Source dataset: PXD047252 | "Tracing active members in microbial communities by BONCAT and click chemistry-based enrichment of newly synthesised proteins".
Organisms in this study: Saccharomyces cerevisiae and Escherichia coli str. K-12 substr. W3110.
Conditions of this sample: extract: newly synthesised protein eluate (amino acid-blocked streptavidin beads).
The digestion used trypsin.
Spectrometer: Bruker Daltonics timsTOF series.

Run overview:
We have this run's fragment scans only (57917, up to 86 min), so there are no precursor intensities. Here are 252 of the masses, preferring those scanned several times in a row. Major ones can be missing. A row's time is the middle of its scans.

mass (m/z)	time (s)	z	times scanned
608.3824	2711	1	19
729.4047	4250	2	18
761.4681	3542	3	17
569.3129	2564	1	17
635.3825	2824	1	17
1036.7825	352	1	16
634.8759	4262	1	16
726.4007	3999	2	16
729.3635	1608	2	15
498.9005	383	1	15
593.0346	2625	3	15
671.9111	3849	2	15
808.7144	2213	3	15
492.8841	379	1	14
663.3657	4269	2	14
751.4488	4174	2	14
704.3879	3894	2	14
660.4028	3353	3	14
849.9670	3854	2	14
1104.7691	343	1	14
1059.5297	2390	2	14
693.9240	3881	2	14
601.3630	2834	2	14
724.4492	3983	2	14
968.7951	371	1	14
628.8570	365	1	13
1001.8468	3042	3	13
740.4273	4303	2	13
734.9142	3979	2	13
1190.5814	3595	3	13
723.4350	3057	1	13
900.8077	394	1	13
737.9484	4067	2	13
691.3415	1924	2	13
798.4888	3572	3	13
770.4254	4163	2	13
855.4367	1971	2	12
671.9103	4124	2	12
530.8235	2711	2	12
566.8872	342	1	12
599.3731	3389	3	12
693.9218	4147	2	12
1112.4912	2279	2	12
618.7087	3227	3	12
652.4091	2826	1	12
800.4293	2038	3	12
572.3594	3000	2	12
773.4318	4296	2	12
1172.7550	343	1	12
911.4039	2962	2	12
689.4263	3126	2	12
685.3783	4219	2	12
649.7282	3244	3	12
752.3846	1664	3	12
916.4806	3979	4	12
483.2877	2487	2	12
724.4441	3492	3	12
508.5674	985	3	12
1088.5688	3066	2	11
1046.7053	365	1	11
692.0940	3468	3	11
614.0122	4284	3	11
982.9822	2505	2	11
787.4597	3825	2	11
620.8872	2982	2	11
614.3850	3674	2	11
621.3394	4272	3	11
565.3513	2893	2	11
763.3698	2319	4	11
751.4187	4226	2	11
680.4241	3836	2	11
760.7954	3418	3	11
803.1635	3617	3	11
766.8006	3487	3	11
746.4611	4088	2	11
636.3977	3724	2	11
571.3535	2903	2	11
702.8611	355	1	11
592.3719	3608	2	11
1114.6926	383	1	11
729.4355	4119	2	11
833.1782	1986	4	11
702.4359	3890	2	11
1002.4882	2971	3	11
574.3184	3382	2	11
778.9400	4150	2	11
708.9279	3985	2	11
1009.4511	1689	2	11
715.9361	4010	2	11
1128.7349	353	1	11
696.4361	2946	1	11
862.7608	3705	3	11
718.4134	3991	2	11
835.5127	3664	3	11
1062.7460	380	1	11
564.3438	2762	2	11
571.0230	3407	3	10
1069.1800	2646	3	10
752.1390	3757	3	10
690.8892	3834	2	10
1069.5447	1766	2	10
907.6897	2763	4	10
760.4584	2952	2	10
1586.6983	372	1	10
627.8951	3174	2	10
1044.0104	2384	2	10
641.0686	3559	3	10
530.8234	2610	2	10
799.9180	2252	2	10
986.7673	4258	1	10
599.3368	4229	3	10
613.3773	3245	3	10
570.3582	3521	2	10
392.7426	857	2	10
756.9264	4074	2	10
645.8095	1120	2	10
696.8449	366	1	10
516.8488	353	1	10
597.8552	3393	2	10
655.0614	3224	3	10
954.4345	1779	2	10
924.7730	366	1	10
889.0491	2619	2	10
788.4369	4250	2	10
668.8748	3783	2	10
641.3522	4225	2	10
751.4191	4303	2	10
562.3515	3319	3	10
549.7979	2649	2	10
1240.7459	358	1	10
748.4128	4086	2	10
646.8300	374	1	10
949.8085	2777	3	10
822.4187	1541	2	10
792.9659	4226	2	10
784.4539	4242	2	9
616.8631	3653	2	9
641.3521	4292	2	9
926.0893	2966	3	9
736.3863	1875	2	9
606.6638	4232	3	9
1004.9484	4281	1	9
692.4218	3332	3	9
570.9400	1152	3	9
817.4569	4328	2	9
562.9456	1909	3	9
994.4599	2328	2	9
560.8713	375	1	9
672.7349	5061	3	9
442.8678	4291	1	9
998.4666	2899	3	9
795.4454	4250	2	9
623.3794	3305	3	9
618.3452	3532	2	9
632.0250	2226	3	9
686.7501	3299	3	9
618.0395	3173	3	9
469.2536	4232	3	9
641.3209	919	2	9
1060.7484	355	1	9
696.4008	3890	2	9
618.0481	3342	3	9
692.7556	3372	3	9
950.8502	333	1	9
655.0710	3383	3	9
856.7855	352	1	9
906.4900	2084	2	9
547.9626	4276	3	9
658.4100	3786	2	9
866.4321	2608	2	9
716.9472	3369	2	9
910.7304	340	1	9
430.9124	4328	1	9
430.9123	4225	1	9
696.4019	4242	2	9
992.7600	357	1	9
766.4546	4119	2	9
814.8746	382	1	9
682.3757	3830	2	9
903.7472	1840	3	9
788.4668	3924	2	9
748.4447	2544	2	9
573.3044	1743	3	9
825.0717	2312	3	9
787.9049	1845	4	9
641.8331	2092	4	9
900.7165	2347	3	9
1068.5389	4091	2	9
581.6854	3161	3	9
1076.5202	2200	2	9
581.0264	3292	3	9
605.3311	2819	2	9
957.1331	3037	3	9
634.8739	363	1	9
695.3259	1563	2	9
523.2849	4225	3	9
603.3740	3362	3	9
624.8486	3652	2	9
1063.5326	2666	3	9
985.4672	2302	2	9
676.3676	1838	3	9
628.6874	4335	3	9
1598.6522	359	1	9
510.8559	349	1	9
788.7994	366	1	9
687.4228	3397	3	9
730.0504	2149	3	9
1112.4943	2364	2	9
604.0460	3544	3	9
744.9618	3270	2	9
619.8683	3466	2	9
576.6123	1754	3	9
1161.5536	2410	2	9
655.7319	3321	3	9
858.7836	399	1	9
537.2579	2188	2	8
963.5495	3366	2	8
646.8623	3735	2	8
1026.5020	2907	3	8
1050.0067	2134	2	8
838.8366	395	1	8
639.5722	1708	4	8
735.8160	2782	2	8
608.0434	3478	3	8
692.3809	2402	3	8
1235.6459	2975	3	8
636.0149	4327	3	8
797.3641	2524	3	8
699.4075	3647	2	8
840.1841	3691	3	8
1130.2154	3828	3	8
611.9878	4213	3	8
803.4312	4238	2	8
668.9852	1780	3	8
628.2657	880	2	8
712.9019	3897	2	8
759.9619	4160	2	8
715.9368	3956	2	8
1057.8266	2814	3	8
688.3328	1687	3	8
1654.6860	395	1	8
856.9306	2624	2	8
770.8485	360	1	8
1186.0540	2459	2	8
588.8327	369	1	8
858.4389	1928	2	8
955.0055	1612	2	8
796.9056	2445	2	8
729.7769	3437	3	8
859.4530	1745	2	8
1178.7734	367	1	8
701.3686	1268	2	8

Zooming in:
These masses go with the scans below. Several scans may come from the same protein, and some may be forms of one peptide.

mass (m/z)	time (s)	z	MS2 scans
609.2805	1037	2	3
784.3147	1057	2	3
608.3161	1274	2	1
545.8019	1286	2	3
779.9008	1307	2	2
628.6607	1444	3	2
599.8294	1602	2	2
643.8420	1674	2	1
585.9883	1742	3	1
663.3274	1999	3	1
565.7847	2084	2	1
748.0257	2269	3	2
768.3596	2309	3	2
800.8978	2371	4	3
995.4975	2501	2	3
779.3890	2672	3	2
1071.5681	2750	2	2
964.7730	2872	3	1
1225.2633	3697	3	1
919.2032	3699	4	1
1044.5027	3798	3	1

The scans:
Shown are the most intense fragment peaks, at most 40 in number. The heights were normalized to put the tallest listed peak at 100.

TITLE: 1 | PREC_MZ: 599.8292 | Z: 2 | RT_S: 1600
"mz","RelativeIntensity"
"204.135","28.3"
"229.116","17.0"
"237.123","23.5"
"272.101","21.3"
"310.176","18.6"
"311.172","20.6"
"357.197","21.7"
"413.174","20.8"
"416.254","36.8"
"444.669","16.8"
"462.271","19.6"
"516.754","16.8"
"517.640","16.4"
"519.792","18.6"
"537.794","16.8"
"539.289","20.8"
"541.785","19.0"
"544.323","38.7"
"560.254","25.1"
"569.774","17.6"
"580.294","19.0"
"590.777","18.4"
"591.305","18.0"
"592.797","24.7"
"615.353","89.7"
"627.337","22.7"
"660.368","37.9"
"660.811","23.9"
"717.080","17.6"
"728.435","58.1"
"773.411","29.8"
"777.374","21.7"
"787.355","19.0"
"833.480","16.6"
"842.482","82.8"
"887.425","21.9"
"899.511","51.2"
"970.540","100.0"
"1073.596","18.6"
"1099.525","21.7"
Ions assigned:
mz,ion
970.540,y10
615.353,y6
842.482,y8
728.435,y7
899.511,y9
544.323,y5
416.254,y4
541.785,y11-NH3(2+)
591.305,parent-NH3(2+)
229.116,b2
Proposed peptide: VEAGNLAQAIGR [almost certain, 99%]
Protein: Transcription termination/antitermination protein NusA (nusA, P0AFF8)

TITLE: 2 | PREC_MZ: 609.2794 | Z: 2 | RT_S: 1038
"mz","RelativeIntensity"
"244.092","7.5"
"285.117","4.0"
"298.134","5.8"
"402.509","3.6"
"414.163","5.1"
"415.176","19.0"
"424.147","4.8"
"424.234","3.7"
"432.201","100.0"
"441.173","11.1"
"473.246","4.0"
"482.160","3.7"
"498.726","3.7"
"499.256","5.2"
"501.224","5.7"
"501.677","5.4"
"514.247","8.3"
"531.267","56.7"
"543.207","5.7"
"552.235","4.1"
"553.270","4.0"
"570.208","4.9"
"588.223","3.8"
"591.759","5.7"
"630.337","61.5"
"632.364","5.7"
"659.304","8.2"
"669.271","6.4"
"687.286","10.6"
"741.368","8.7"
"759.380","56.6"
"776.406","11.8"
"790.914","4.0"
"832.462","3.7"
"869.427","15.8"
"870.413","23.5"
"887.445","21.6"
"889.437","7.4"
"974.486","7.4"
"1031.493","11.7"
Ions assigned:
mz,ion
432.201,y3
630.337,y5
531.267,y4
759.380,y6
870.413,y7-NH3
887.445,y7
415.176,y3-NH3
869.427,y7-H2O
1031.493,y9
441.173,b5-H2O
687.286,b7
741.368,y6-H2O
514.247,y4-NH3
244.092,b3
570.208,b6-H2O
588.223,b6
Proposed peptide: ADGSQEVVPC[+57.0215]R [almost certain, 99%]
Protein: Aconitate hydratase A (acnA, P25516)

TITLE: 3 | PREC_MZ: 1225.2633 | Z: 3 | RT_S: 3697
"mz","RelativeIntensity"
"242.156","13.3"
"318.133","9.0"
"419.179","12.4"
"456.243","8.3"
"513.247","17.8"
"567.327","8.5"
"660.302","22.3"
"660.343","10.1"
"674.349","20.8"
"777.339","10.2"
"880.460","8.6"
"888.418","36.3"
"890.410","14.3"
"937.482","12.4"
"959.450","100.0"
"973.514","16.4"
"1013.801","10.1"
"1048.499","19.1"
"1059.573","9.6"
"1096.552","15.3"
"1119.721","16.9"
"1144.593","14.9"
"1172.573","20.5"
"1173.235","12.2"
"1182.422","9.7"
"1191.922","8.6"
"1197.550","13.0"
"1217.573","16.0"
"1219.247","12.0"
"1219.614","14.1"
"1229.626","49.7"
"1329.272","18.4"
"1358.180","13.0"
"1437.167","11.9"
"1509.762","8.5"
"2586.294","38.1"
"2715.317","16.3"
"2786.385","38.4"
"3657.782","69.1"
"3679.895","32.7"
Ions assigned:
mz,ion
959.450,b9
1229.626,y24(2+)
2786.385,y27
2586.294,y25
888.418,b8
660.302,b6
513.247,b5-H2O
2715.317,y26
1144.593,y22(2+)
1219.614,parent-NH3(3+)
1358.180,y26(2+)
937.482,y18(2+)
1173.235,y33(3+)
1219.247,parent-H2O(3+)
Proposed peptide: GVC[+57.0215]TLEDLAEQGIDDLADIEGLTDEKAGALIMAAR [about even, 60%] / something unlisted [about even, 40%]
Protein: Transcription termination/antitermination protein NusA (nusA, P0AFF8), if the peptide is right

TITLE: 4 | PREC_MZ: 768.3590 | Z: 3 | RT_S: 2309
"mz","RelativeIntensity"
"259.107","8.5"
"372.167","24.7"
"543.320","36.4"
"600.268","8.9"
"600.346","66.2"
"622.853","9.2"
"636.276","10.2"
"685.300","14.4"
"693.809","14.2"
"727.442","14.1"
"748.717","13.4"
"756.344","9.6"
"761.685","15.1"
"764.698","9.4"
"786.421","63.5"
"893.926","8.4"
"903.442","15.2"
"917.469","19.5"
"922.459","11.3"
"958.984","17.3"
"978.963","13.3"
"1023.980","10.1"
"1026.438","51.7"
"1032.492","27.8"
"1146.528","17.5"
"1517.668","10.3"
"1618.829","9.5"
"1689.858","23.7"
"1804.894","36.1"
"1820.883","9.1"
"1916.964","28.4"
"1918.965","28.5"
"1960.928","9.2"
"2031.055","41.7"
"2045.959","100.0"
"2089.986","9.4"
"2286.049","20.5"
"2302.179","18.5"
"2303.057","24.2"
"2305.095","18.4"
Ions assigned:
mz,ion
2045.959,y18
600.346,y6
786.421,y7
1026.438,b9-H2O
543.320,y5
1032.492,y9
2303.057,parent
917.469,y8
1146.528,y10
685.300,b12-NH3(2+)
693.809,b12(2+)
922.459,y16(2+)
1517.668,b13
Proposed peptide: EQSDEDRALLNDMWGPGLTR [highly likely, 90%]
Protein: Enterobactin synthase component B (entB, P0ADI5)

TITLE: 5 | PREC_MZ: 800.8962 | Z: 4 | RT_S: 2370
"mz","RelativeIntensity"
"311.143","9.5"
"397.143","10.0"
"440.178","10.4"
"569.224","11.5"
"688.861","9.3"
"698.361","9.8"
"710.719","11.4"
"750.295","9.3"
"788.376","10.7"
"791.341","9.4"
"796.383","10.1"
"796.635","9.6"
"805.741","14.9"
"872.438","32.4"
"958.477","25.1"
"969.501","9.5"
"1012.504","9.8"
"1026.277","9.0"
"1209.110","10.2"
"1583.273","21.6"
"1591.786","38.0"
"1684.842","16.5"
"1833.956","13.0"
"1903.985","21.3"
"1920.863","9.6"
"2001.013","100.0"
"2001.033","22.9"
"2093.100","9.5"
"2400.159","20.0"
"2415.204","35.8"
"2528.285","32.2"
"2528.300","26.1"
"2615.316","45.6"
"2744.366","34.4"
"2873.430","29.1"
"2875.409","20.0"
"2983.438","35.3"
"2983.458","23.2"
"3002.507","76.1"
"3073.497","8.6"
Ions assigned:
mz,ion
2615.316,y24
2415.204,y22
2744.366,y25
872.438,y24(3+)
2873.430,y26
2528.300,y23
958.477,y26(3+)
2983.458,y27-H2O
2001.033,y18
1903.985,y17
805.741,y22(3+)
569.224,b5-NH3
440.178,b4-NH3
796.383,parent-H2O(4+)
796.635,parent-NH3(4+)
1920.863,b18-H2O
791.341,b15-NH3(2+)
688.861,y12(2+)
Proposed peptide: QAQEESLGDNKPADDLLNLEGVDRDLAFK [highly likely, 90%]
Protein: Transcription termination/antitermination protein NusA (nusA, P0AFF8)

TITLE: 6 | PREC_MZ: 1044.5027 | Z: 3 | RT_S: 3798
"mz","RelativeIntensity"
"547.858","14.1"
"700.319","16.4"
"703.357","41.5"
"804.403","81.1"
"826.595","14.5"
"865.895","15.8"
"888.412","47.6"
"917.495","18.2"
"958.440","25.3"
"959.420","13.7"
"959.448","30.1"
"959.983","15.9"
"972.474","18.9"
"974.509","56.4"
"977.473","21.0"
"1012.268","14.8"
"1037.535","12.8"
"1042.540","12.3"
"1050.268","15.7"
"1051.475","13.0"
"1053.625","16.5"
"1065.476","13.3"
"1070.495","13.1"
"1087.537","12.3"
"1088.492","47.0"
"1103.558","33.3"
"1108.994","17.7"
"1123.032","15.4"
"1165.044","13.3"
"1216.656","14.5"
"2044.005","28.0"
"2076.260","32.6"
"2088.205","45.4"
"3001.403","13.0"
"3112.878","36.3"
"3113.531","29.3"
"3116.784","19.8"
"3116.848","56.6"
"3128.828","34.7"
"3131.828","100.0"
Ions assigned:
mz,ion
804.403,y8
974.509,y10
888.412,b8
1088.492,b10
703.357,y7
1103.558,y11
959.448,b9
2044.005,y20
917.495,y9
1216.656,y12
1070.495,b10-H2O
Proposed peptide: GVC[+57.0215]TLEDLAEQGIDDLADIEGLTDEKAGAL [highly likely, 90%]
Protein: Transcription termination/antitermination protein NusA (nusA, P0AFF8)

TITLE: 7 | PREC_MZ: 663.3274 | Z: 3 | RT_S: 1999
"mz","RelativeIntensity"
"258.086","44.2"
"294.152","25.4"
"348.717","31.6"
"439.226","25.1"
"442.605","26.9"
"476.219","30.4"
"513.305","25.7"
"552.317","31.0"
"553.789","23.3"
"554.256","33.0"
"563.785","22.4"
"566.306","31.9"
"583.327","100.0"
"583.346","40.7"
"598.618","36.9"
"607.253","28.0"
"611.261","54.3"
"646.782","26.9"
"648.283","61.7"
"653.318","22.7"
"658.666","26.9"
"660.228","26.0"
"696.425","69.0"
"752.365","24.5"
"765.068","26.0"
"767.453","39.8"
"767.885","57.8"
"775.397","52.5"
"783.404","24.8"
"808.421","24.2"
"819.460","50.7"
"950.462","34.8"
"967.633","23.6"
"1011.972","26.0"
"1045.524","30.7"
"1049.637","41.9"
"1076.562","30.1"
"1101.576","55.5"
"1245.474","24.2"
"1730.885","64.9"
Ions assigned:
mz,ion
583.327,y5
696.425,y6
1730.885,y16
611.261,b11(2+)
775.397,b7
258.086,b2
767.453,y7
566.306,y5-NH3
348.717,y6(2+)
646.782,b12(2+)
752.365,y14-NH3(2+)
808.421,y15-H2O(2+)
563.785,y10(2+)
Proposed peptide: PC[+57.0215]PLHGISEDDAIASIHR [highly likely, 85%] / something unlisted [less likely, 15%]
Protein: 4-aminobutyrate aminotransferase GabT (gabT, P22256)

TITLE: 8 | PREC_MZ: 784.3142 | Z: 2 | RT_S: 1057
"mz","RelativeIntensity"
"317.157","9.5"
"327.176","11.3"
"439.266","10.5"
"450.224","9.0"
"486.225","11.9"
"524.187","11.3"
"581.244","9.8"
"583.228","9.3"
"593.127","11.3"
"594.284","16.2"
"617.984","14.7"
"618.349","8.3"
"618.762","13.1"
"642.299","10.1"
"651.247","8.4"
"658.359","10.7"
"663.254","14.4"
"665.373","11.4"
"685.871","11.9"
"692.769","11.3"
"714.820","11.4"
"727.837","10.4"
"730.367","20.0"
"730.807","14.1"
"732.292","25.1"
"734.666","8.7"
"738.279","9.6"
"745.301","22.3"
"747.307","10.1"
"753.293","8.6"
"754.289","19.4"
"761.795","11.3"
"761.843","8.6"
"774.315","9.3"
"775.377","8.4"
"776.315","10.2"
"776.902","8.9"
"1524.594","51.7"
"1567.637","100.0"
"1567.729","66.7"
Ions assigned: no assignments
Proposed peptide: unassigned

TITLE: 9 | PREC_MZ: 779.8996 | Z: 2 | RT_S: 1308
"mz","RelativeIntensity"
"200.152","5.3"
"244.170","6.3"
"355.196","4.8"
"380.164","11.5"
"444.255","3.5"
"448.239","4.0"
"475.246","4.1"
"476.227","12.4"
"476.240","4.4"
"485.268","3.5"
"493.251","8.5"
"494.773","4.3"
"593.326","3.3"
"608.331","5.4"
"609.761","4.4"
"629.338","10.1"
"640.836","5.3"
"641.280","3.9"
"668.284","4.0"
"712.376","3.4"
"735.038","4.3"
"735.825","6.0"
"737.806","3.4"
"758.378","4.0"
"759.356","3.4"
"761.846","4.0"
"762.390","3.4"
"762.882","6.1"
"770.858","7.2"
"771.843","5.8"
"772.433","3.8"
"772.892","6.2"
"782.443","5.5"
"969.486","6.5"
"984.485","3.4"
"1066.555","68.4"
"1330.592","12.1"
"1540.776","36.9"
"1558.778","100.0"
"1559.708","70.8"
Ions assigned:
mz,ion
1066.555,y9
476.227,b4-NH3
380.164,b3
493.251,b4
969.486,y8
244.170,y2
355.196,y3-NH3
475.246,b4-H2O
Proposed peptide: QHNIPVYYTAQPK [highly likely, 90%]
Protein: Enterobactin synthase component B (entB, P0ADI5)

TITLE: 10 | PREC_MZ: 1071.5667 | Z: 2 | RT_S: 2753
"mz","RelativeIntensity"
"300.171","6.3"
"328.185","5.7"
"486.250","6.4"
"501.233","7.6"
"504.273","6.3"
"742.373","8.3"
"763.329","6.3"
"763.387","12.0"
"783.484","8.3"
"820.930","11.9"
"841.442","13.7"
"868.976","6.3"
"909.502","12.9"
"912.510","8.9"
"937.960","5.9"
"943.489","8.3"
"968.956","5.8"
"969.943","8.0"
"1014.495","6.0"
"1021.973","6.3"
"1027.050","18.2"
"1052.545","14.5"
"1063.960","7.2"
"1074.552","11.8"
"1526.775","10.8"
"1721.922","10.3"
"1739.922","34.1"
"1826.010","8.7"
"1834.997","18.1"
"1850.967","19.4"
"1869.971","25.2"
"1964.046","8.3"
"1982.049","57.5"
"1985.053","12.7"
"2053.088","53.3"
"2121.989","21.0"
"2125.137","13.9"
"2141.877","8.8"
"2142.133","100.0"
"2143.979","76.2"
Ions assigned:
mz,ion
2142.133,parent
1982.049,b17
2053.088,b18
1739.922,b15
1027.050,b18(2+)
1834.997,b16-H2O
1052.545,b9-H2O
841.442,b7
763.387,b13(2+)
1721.922,b15-H2O
742.373,b6
1964.046,b17-H2O
486.250,y5-H2O
504.273,y5
300.171,b2
Proposed peptide: WLVVDEVTQPTKEITLEAA [highly likely, 90%]
Protein: Transcription termination/antitermination protein NusA (nusA, P0AFF8)

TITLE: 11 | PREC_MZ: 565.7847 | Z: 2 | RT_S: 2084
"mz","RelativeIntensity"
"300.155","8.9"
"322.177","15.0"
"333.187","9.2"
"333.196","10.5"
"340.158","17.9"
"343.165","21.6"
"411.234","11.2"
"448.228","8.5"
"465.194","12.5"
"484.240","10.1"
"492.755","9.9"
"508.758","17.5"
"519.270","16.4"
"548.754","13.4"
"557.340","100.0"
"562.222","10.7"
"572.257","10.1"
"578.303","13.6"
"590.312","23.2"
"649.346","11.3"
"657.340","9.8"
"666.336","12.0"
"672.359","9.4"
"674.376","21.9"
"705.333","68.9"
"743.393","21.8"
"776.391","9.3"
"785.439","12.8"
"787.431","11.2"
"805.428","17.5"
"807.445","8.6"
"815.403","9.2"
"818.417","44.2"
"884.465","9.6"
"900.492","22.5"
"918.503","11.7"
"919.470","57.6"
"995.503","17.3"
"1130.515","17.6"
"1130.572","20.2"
Ions assigned:
mz,ion
705.333,y5
919.470,y7
818.417,y6
590.312,y4
508.758,y8(2+)
519.270,y3
333.196,y2
300.155,int. IDA
Proposed peptide: NPTIDAWWK [almost certain, 99%]
Protein: Enterobactin synthase component B (entB, P0ADI5)

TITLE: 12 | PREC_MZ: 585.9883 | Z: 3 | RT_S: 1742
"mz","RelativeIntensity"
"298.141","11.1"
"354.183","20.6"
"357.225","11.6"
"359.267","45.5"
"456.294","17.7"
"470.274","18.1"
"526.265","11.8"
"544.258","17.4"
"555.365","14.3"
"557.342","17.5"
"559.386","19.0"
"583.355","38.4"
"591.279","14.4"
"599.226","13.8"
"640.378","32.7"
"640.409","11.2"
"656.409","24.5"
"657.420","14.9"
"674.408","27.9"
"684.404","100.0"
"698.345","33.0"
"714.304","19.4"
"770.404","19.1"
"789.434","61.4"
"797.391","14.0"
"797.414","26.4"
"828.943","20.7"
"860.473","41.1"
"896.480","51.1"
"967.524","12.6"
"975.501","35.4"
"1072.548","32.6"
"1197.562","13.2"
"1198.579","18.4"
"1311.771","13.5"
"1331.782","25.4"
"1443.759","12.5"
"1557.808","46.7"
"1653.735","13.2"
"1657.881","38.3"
Ions assigned:
mz,ion
684.404,b6
789.434,y7
896.480,b8
1557.808,y14
359.267,y3
860.473,y8
583.355,b5
975.501,y9
1072.548,y10
674.408,y6
656.409,a6
828.943,y15(2+)
770.404,y14-H2O(2+)
559.386,y5
470.274,b4
555.365,a5
1197.562,b11
967.524,b9
Proposed peptide: VVDRLTPDADDTVLVK [almost certain, 99%]
Protein: Enterobactin synthase component B (entB, P0ADI5)

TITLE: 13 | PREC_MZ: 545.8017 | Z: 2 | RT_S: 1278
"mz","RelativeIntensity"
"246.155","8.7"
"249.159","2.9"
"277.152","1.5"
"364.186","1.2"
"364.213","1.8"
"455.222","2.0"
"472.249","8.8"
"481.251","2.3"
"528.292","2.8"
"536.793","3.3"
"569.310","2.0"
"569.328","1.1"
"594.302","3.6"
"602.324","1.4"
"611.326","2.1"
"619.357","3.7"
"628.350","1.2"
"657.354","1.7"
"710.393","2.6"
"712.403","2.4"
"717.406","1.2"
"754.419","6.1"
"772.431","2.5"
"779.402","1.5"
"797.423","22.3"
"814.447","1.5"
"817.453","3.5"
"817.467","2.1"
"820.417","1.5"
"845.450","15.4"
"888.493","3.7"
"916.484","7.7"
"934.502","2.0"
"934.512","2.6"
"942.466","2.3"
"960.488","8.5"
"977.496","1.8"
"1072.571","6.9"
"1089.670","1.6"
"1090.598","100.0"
Ions assigned:
mz,ion
1090.598,parent
797.423,y7-NH3
845.450,b7
472.249,y4
246.155,y2
960.488,y8-NH3
916.484,b8
619.357,b5
888.493,a8
817.453,a7
536.793,parent-H2O(2+)
249.159,a2
710.393,y6-NH3
611.326,y5-NH3
455.222,y4-NH3
364.213,y6(2+)
277.152,b2
814.447,y7
602.324,b5-NH3
364.186,b3
628.350,y5
Proposed peptide: LYSVRPEAR [almost certain, 99%]
Protein: Transcription termination/antitermination protein NusA (nusA, P0AFF8)

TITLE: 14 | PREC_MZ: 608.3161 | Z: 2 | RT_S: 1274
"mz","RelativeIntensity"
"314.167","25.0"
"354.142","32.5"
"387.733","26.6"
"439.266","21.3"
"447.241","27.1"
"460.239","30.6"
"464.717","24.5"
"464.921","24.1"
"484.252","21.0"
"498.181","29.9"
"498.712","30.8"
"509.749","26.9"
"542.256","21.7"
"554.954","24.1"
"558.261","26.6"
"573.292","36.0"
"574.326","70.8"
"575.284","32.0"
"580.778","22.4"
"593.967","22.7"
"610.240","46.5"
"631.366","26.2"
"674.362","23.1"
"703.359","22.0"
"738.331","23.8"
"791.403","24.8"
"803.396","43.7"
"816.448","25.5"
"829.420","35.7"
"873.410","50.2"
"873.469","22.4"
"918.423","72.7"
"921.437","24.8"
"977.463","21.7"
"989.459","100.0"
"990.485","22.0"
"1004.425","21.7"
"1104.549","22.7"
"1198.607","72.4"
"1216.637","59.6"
Ions assigned:
mz,ion
989.459,y10
918.423,y9
803.396,y8
575.284,y6
558.261,y6-NH3
Proposed peptide: LIADEVQSGAGR [highly likely, 90%]
Protein: 4-aminobutyrate aminotransferase GabT (gabT, P22256)

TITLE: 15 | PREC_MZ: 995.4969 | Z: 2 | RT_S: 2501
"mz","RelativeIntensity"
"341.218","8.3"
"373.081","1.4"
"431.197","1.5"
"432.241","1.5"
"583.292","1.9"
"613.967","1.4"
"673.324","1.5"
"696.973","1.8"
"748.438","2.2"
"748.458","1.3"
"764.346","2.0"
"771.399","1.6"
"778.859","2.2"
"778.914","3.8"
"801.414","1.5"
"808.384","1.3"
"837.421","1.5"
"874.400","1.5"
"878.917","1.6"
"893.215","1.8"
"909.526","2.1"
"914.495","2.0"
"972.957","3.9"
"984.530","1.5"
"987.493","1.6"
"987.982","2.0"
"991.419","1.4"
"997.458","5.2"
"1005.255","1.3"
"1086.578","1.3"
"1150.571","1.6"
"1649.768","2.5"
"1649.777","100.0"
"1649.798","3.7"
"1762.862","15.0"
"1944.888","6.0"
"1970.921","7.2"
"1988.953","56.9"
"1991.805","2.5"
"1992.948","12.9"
Ions assigned:
mz,ion
1649.777,y15
1762.862,y16
341.218,b3
771.399,b7
432.241,y4
Proposed peptide: NIIPGFENC[+57.0215]DATILSTPK [about even, 60%] / something unlisted [about even, 40%]
Protein: (S)-ureidoglycine aminohydrolase (allE, P75713), if the peptide is right

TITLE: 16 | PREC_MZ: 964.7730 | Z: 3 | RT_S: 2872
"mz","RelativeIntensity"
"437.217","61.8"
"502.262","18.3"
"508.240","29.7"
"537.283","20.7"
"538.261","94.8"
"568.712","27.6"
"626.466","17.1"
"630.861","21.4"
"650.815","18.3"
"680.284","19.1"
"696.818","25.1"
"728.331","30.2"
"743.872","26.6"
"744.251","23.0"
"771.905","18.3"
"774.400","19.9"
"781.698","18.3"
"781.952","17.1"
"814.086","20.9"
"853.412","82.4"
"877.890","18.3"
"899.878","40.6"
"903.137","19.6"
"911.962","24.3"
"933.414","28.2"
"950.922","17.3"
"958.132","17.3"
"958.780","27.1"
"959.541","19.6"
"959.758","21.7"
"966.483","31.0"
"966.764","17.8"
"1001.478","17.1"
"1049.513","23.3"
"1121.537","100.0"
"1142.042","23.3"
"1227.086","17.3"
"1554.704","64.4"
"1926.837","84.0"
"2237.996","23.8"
Ions assigned:
mz,ion
538.261,y4
1926.837,b16
853.412,y7
1554.704,b13
437.217,y3
899.878,b15(2+)
966.483,y8
728.331,b12(2+)
958.780,parent-H2O(3+)
2237.996,b19-H2O
877.890,y15-H2O(2+)
Proposed peptide: RYEDESLNLGDYVEDQIESVTFDR [highly likely, 85%] / something unlisted [less likely, 15%]
Protein: Transcription termination/antitermination protein NusA (nusA, P0AFF8)

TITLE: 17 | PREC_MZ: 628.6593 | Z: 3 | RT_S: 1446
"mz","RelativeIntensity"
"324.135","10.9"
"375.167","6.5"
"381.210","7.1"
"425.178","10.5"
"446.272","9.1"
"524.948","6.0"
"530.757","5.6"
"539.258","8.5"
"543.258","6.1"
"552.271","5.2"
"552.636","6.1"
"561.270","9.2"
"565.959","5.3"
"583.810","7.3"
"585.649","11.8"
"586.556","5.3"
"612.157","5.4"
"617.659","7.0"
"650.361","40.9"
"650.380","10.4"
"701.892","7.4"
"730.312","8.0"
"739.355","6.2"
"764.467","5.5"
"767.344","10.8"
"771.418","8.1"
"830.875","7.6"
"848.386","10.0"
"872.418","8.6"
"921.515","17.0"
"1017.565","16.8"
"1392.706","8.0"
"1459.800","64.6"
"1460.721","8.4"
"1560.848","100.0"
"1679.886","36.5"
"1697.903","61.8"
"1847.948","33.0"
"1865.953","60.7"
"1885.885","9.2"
Ions assigned:
mz,ion
1560.848,y15
1459.800,y14
1697.903,y16
650.361,y6
1679.886,y16-H2O
921.515,y9
585.649,y17(3+)
767.344,b7
425.178,b4
561.270,b11(2+)
446.272,y4
701.892,y13(2+)
375.167,b7-H2O(2+)
Proposed peptide: EGHTGERVPGTIGFATVR [almost certain, 99%]
Protein: 4-hydroxy-tetrahydrodipicolinate reductase (dapB, P58209)

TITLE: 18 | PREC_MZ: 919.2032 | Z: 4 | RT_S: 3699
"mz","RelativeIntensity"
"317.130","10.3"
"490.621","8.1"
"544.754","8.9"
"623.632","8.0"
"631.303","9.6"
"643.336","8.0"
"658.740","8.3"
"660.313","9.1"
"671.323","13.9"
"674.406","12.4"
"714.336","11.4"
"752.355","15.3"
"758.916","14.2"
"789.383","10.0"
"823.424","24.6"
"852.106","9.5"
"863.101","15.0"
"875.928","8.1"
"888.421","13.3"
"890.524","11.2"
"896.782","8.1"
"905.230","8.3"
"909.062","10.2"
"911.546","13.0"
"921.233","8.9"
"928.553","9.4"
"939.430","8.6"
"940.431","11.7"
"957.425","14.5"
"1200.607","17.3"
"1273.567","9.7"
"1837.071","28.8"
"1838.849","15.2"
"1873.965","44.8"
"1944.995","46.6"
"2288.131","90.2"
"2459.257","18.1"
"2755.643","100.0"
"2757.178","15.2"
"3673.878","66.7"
Ions assigned:
mz,ion
2288.131,y22
1944.995,y19
1873.965,y18
823.424,y16(2+)
758.916,y15(2+)
888.421,b8
674.406,y6
317.130,b3
1273.567,b12
660.313,b6
Proposed peptide: GVC[+57.0215]TLEDLAEQGIDDLADIEGLTDEKAGALIMAAR [highly likely, 90%]
Protein: Transcription termination/antitermination protein NusA (nusA, P0AFF8)

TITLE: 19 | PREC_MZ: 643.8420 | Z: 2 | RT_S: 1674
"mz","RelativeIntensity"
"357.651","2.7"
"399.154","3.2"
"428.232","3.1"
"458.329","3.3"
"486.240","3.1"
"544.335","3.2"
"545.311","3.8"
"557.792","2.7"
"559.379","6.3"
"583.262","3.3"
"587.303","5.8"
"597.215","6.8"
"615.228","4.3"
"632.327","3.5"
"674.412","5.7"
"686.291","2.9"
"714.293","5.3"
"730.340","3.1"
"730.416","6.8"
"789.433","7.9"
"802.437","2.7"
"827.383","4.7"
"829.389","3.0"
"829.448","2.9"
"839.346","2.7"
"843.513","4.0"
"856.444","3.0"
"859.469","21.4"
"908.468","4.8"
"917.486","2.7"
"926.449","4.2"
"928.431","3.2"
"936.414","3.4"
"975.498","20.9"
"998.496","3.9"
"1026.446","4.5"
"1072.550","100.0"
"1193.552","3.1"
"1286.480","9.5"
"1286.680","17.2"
Against scan 12, the neutral mass is about 469.27 Da lighter. Recurring here: that scan's y5, y6, y7, y9 and y10.
Ions assigned:
mz,ion
1072.550,y10
975.498,y9
1286.680,parent
789.433,y7
559.379,y5
587.303,y11(2+)
674.412,y6
615.228,int. PDADDT
458.329,y4
928.431,b9
Proposed peptide: LTPDADDTVLVK [almost certain, 99%]
Protein: Enterobactin synthase component B (entB, P0ADI5)

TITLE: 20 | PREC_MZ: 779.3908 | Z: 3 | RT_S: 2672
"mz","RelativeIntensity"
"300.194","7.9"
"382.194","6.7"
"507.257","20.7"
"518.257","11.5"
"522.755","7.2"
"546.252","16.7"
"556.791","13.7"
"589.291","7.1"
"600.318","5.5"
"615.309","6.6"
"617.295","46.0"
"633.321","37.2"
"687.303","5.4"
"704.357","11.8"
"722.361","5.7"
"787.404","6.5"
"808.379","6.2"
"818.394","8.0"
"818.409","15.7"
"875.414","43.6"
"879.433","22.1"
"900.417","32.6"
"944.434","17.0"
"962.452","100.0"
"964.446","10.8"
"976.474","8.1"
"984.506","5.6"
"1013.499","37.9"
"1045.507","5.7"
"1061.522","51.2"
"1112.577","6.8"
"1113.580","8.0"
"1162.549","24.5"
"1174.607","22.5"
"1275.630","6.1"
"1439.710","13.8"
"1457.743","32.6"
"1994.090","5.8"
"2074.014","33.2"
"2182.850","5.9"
Ions assigned:
mz,ion
962.452,y9
1061.522,y10
617.295,int. PVEGYA
875.414,y8
633.321,y5
2074.014,y19
1457.743,y13
1162.549,b10
1174.607,y11
879.433,b8
944.434,y9-H2O
546.252,int. PVEGY
1439.710,y13-H2O
704.357,y6
976.474,b9
818.394,y7
300.194,int. LVS
522.755,y10-NH3(2+)
615.309,y5-H2O
808.379,b7
1275.630,b11
Proposed peptide: YVPVEGYAPWLVSGNASELER [almost certain, 99%]
Protein: (S)-ureidoglycine aminohydrolase (allE, P75713)

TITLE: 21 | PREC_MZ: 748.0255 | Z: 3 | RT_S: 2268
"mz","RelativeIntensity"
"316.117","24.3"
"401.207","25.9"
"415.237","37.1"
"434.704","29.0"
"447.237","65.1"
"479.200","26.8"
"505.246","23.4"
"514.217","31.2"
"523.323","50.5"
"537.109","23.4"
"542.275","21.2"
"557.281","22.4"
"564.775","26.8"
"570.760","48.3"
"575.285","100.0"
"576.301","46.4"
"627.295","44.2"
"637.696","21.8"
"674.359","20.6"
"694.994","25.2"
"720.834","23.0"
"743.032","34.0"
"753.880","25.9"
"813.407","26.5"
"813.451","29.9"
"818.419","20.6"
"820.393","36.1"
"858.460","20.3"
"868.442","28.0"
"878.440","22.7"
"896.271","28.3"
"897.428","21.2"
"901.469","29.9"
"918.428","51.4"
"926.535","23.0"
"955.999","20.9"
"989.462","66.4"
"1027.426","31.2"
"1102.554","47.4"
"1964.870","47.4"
Against scan 14, this peptide measures about 1026.44 Da heavier. Recurring here: scan 14's y6, y9 and y10.
Ions assigned:
mz,ion
575.285,y6
989.462,y10
447.237,y5
918.428,y9
570.760,b10(2+)
1102.554,y11
627.295,b11(2+)
415.237,int. GIML
514.217,b9(2+)
1027.426,b9
557.281,y6-H2O
674.359,y7
818.419,y16-H2O(2+)
Proposed peptide: ALC[+57.0215]DEHGIMLIADEVQSGAGR [highly likely, 90%]
Protein: 4-aminobutyrate aminotransferase GabT (gabT, P22256)

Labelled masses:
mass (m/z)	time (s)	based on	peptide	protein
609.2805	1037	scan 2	ADGSQEVVPC[+57.0215]R	acnA
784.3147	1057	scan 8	unknown	-
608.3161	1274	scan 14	LIADEVQSGAGR	gabT
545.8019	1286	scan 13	LYSVRPEAR	nusA
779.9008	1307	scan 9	QHNIPVYYTAQPK	entB
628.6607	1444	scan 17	EGHTGERVPGTIGFATVR	dapB
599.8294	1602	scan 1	VEAGNLAQAIGR	nusA
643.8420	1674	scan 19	LTPDADDTVLVK	entB
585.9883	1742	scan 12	VVDRLTPDADDTVLVK	entB
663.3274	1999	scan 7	PC[+57.0215]PLHGISEDDAIASIHR	gabT
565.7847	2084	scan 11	NPTIDAWWK	entB
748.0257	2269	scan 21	ALC[+57.0215]DEHGIMLIADEVQSGAGR	gabT
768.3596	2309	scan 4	EQSDEDRALLNDMWGPGLTR	entB
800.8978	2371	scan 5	QAQEESLGDNKPADDLLNLEGVDRDLAFK	nusA
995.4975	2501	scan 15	NIIPGFENC[+57.0215]DATILSTPK (uncertain)	allE, if the peptide is right
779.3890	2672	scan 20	YVPVEGYAPWLVSGNASELER	allE
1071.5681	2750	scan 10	WLVVDEVTQPTKEITLEAA	nusA
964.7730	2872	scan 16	RYEDESLNLGDYVEDQIESVTFDR	nusA
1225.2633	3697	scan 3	GVC[+57.0215]TLEDLAEQGIDDLADIEGLTDEKAGALIMAAR (uncertain)	nusA, if the peptide is right
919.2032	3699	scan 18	GVC[+57.0215]TLEDLAEQGIDDLADIEGLTDEKAGALIMAAR	nusA
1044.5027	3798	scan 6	GVC[+57.0215]TLEDLAEQGIDDLADIEGLTDEKAGAL	nusA

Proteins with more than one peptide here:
- Scans 1, 5, 6, 10, 13, 16 and 18: 7 peptides of Transcription termination/antitermination protein NusA (nusA, P0AFF8). These scans cover residues 62-104, 183-191, 309-320, 419-447 and 452-486 of its 495 residues. Scan 3 may belong here too.
- Scans 4, 9, 11, 12 and 19: 5 peptides of Enterobactin synthase component B (entB, P0ADI5). These scans cover residues 69-101, 108-123 and 270-278 of its 285 residues.
- Scans 7, 14 and 21: 3 peptides of 4-aminobutyrate aminotransferase GabT (gabT, P22256). These scans cover residues 172-189 and 227-247 of its 426 residues.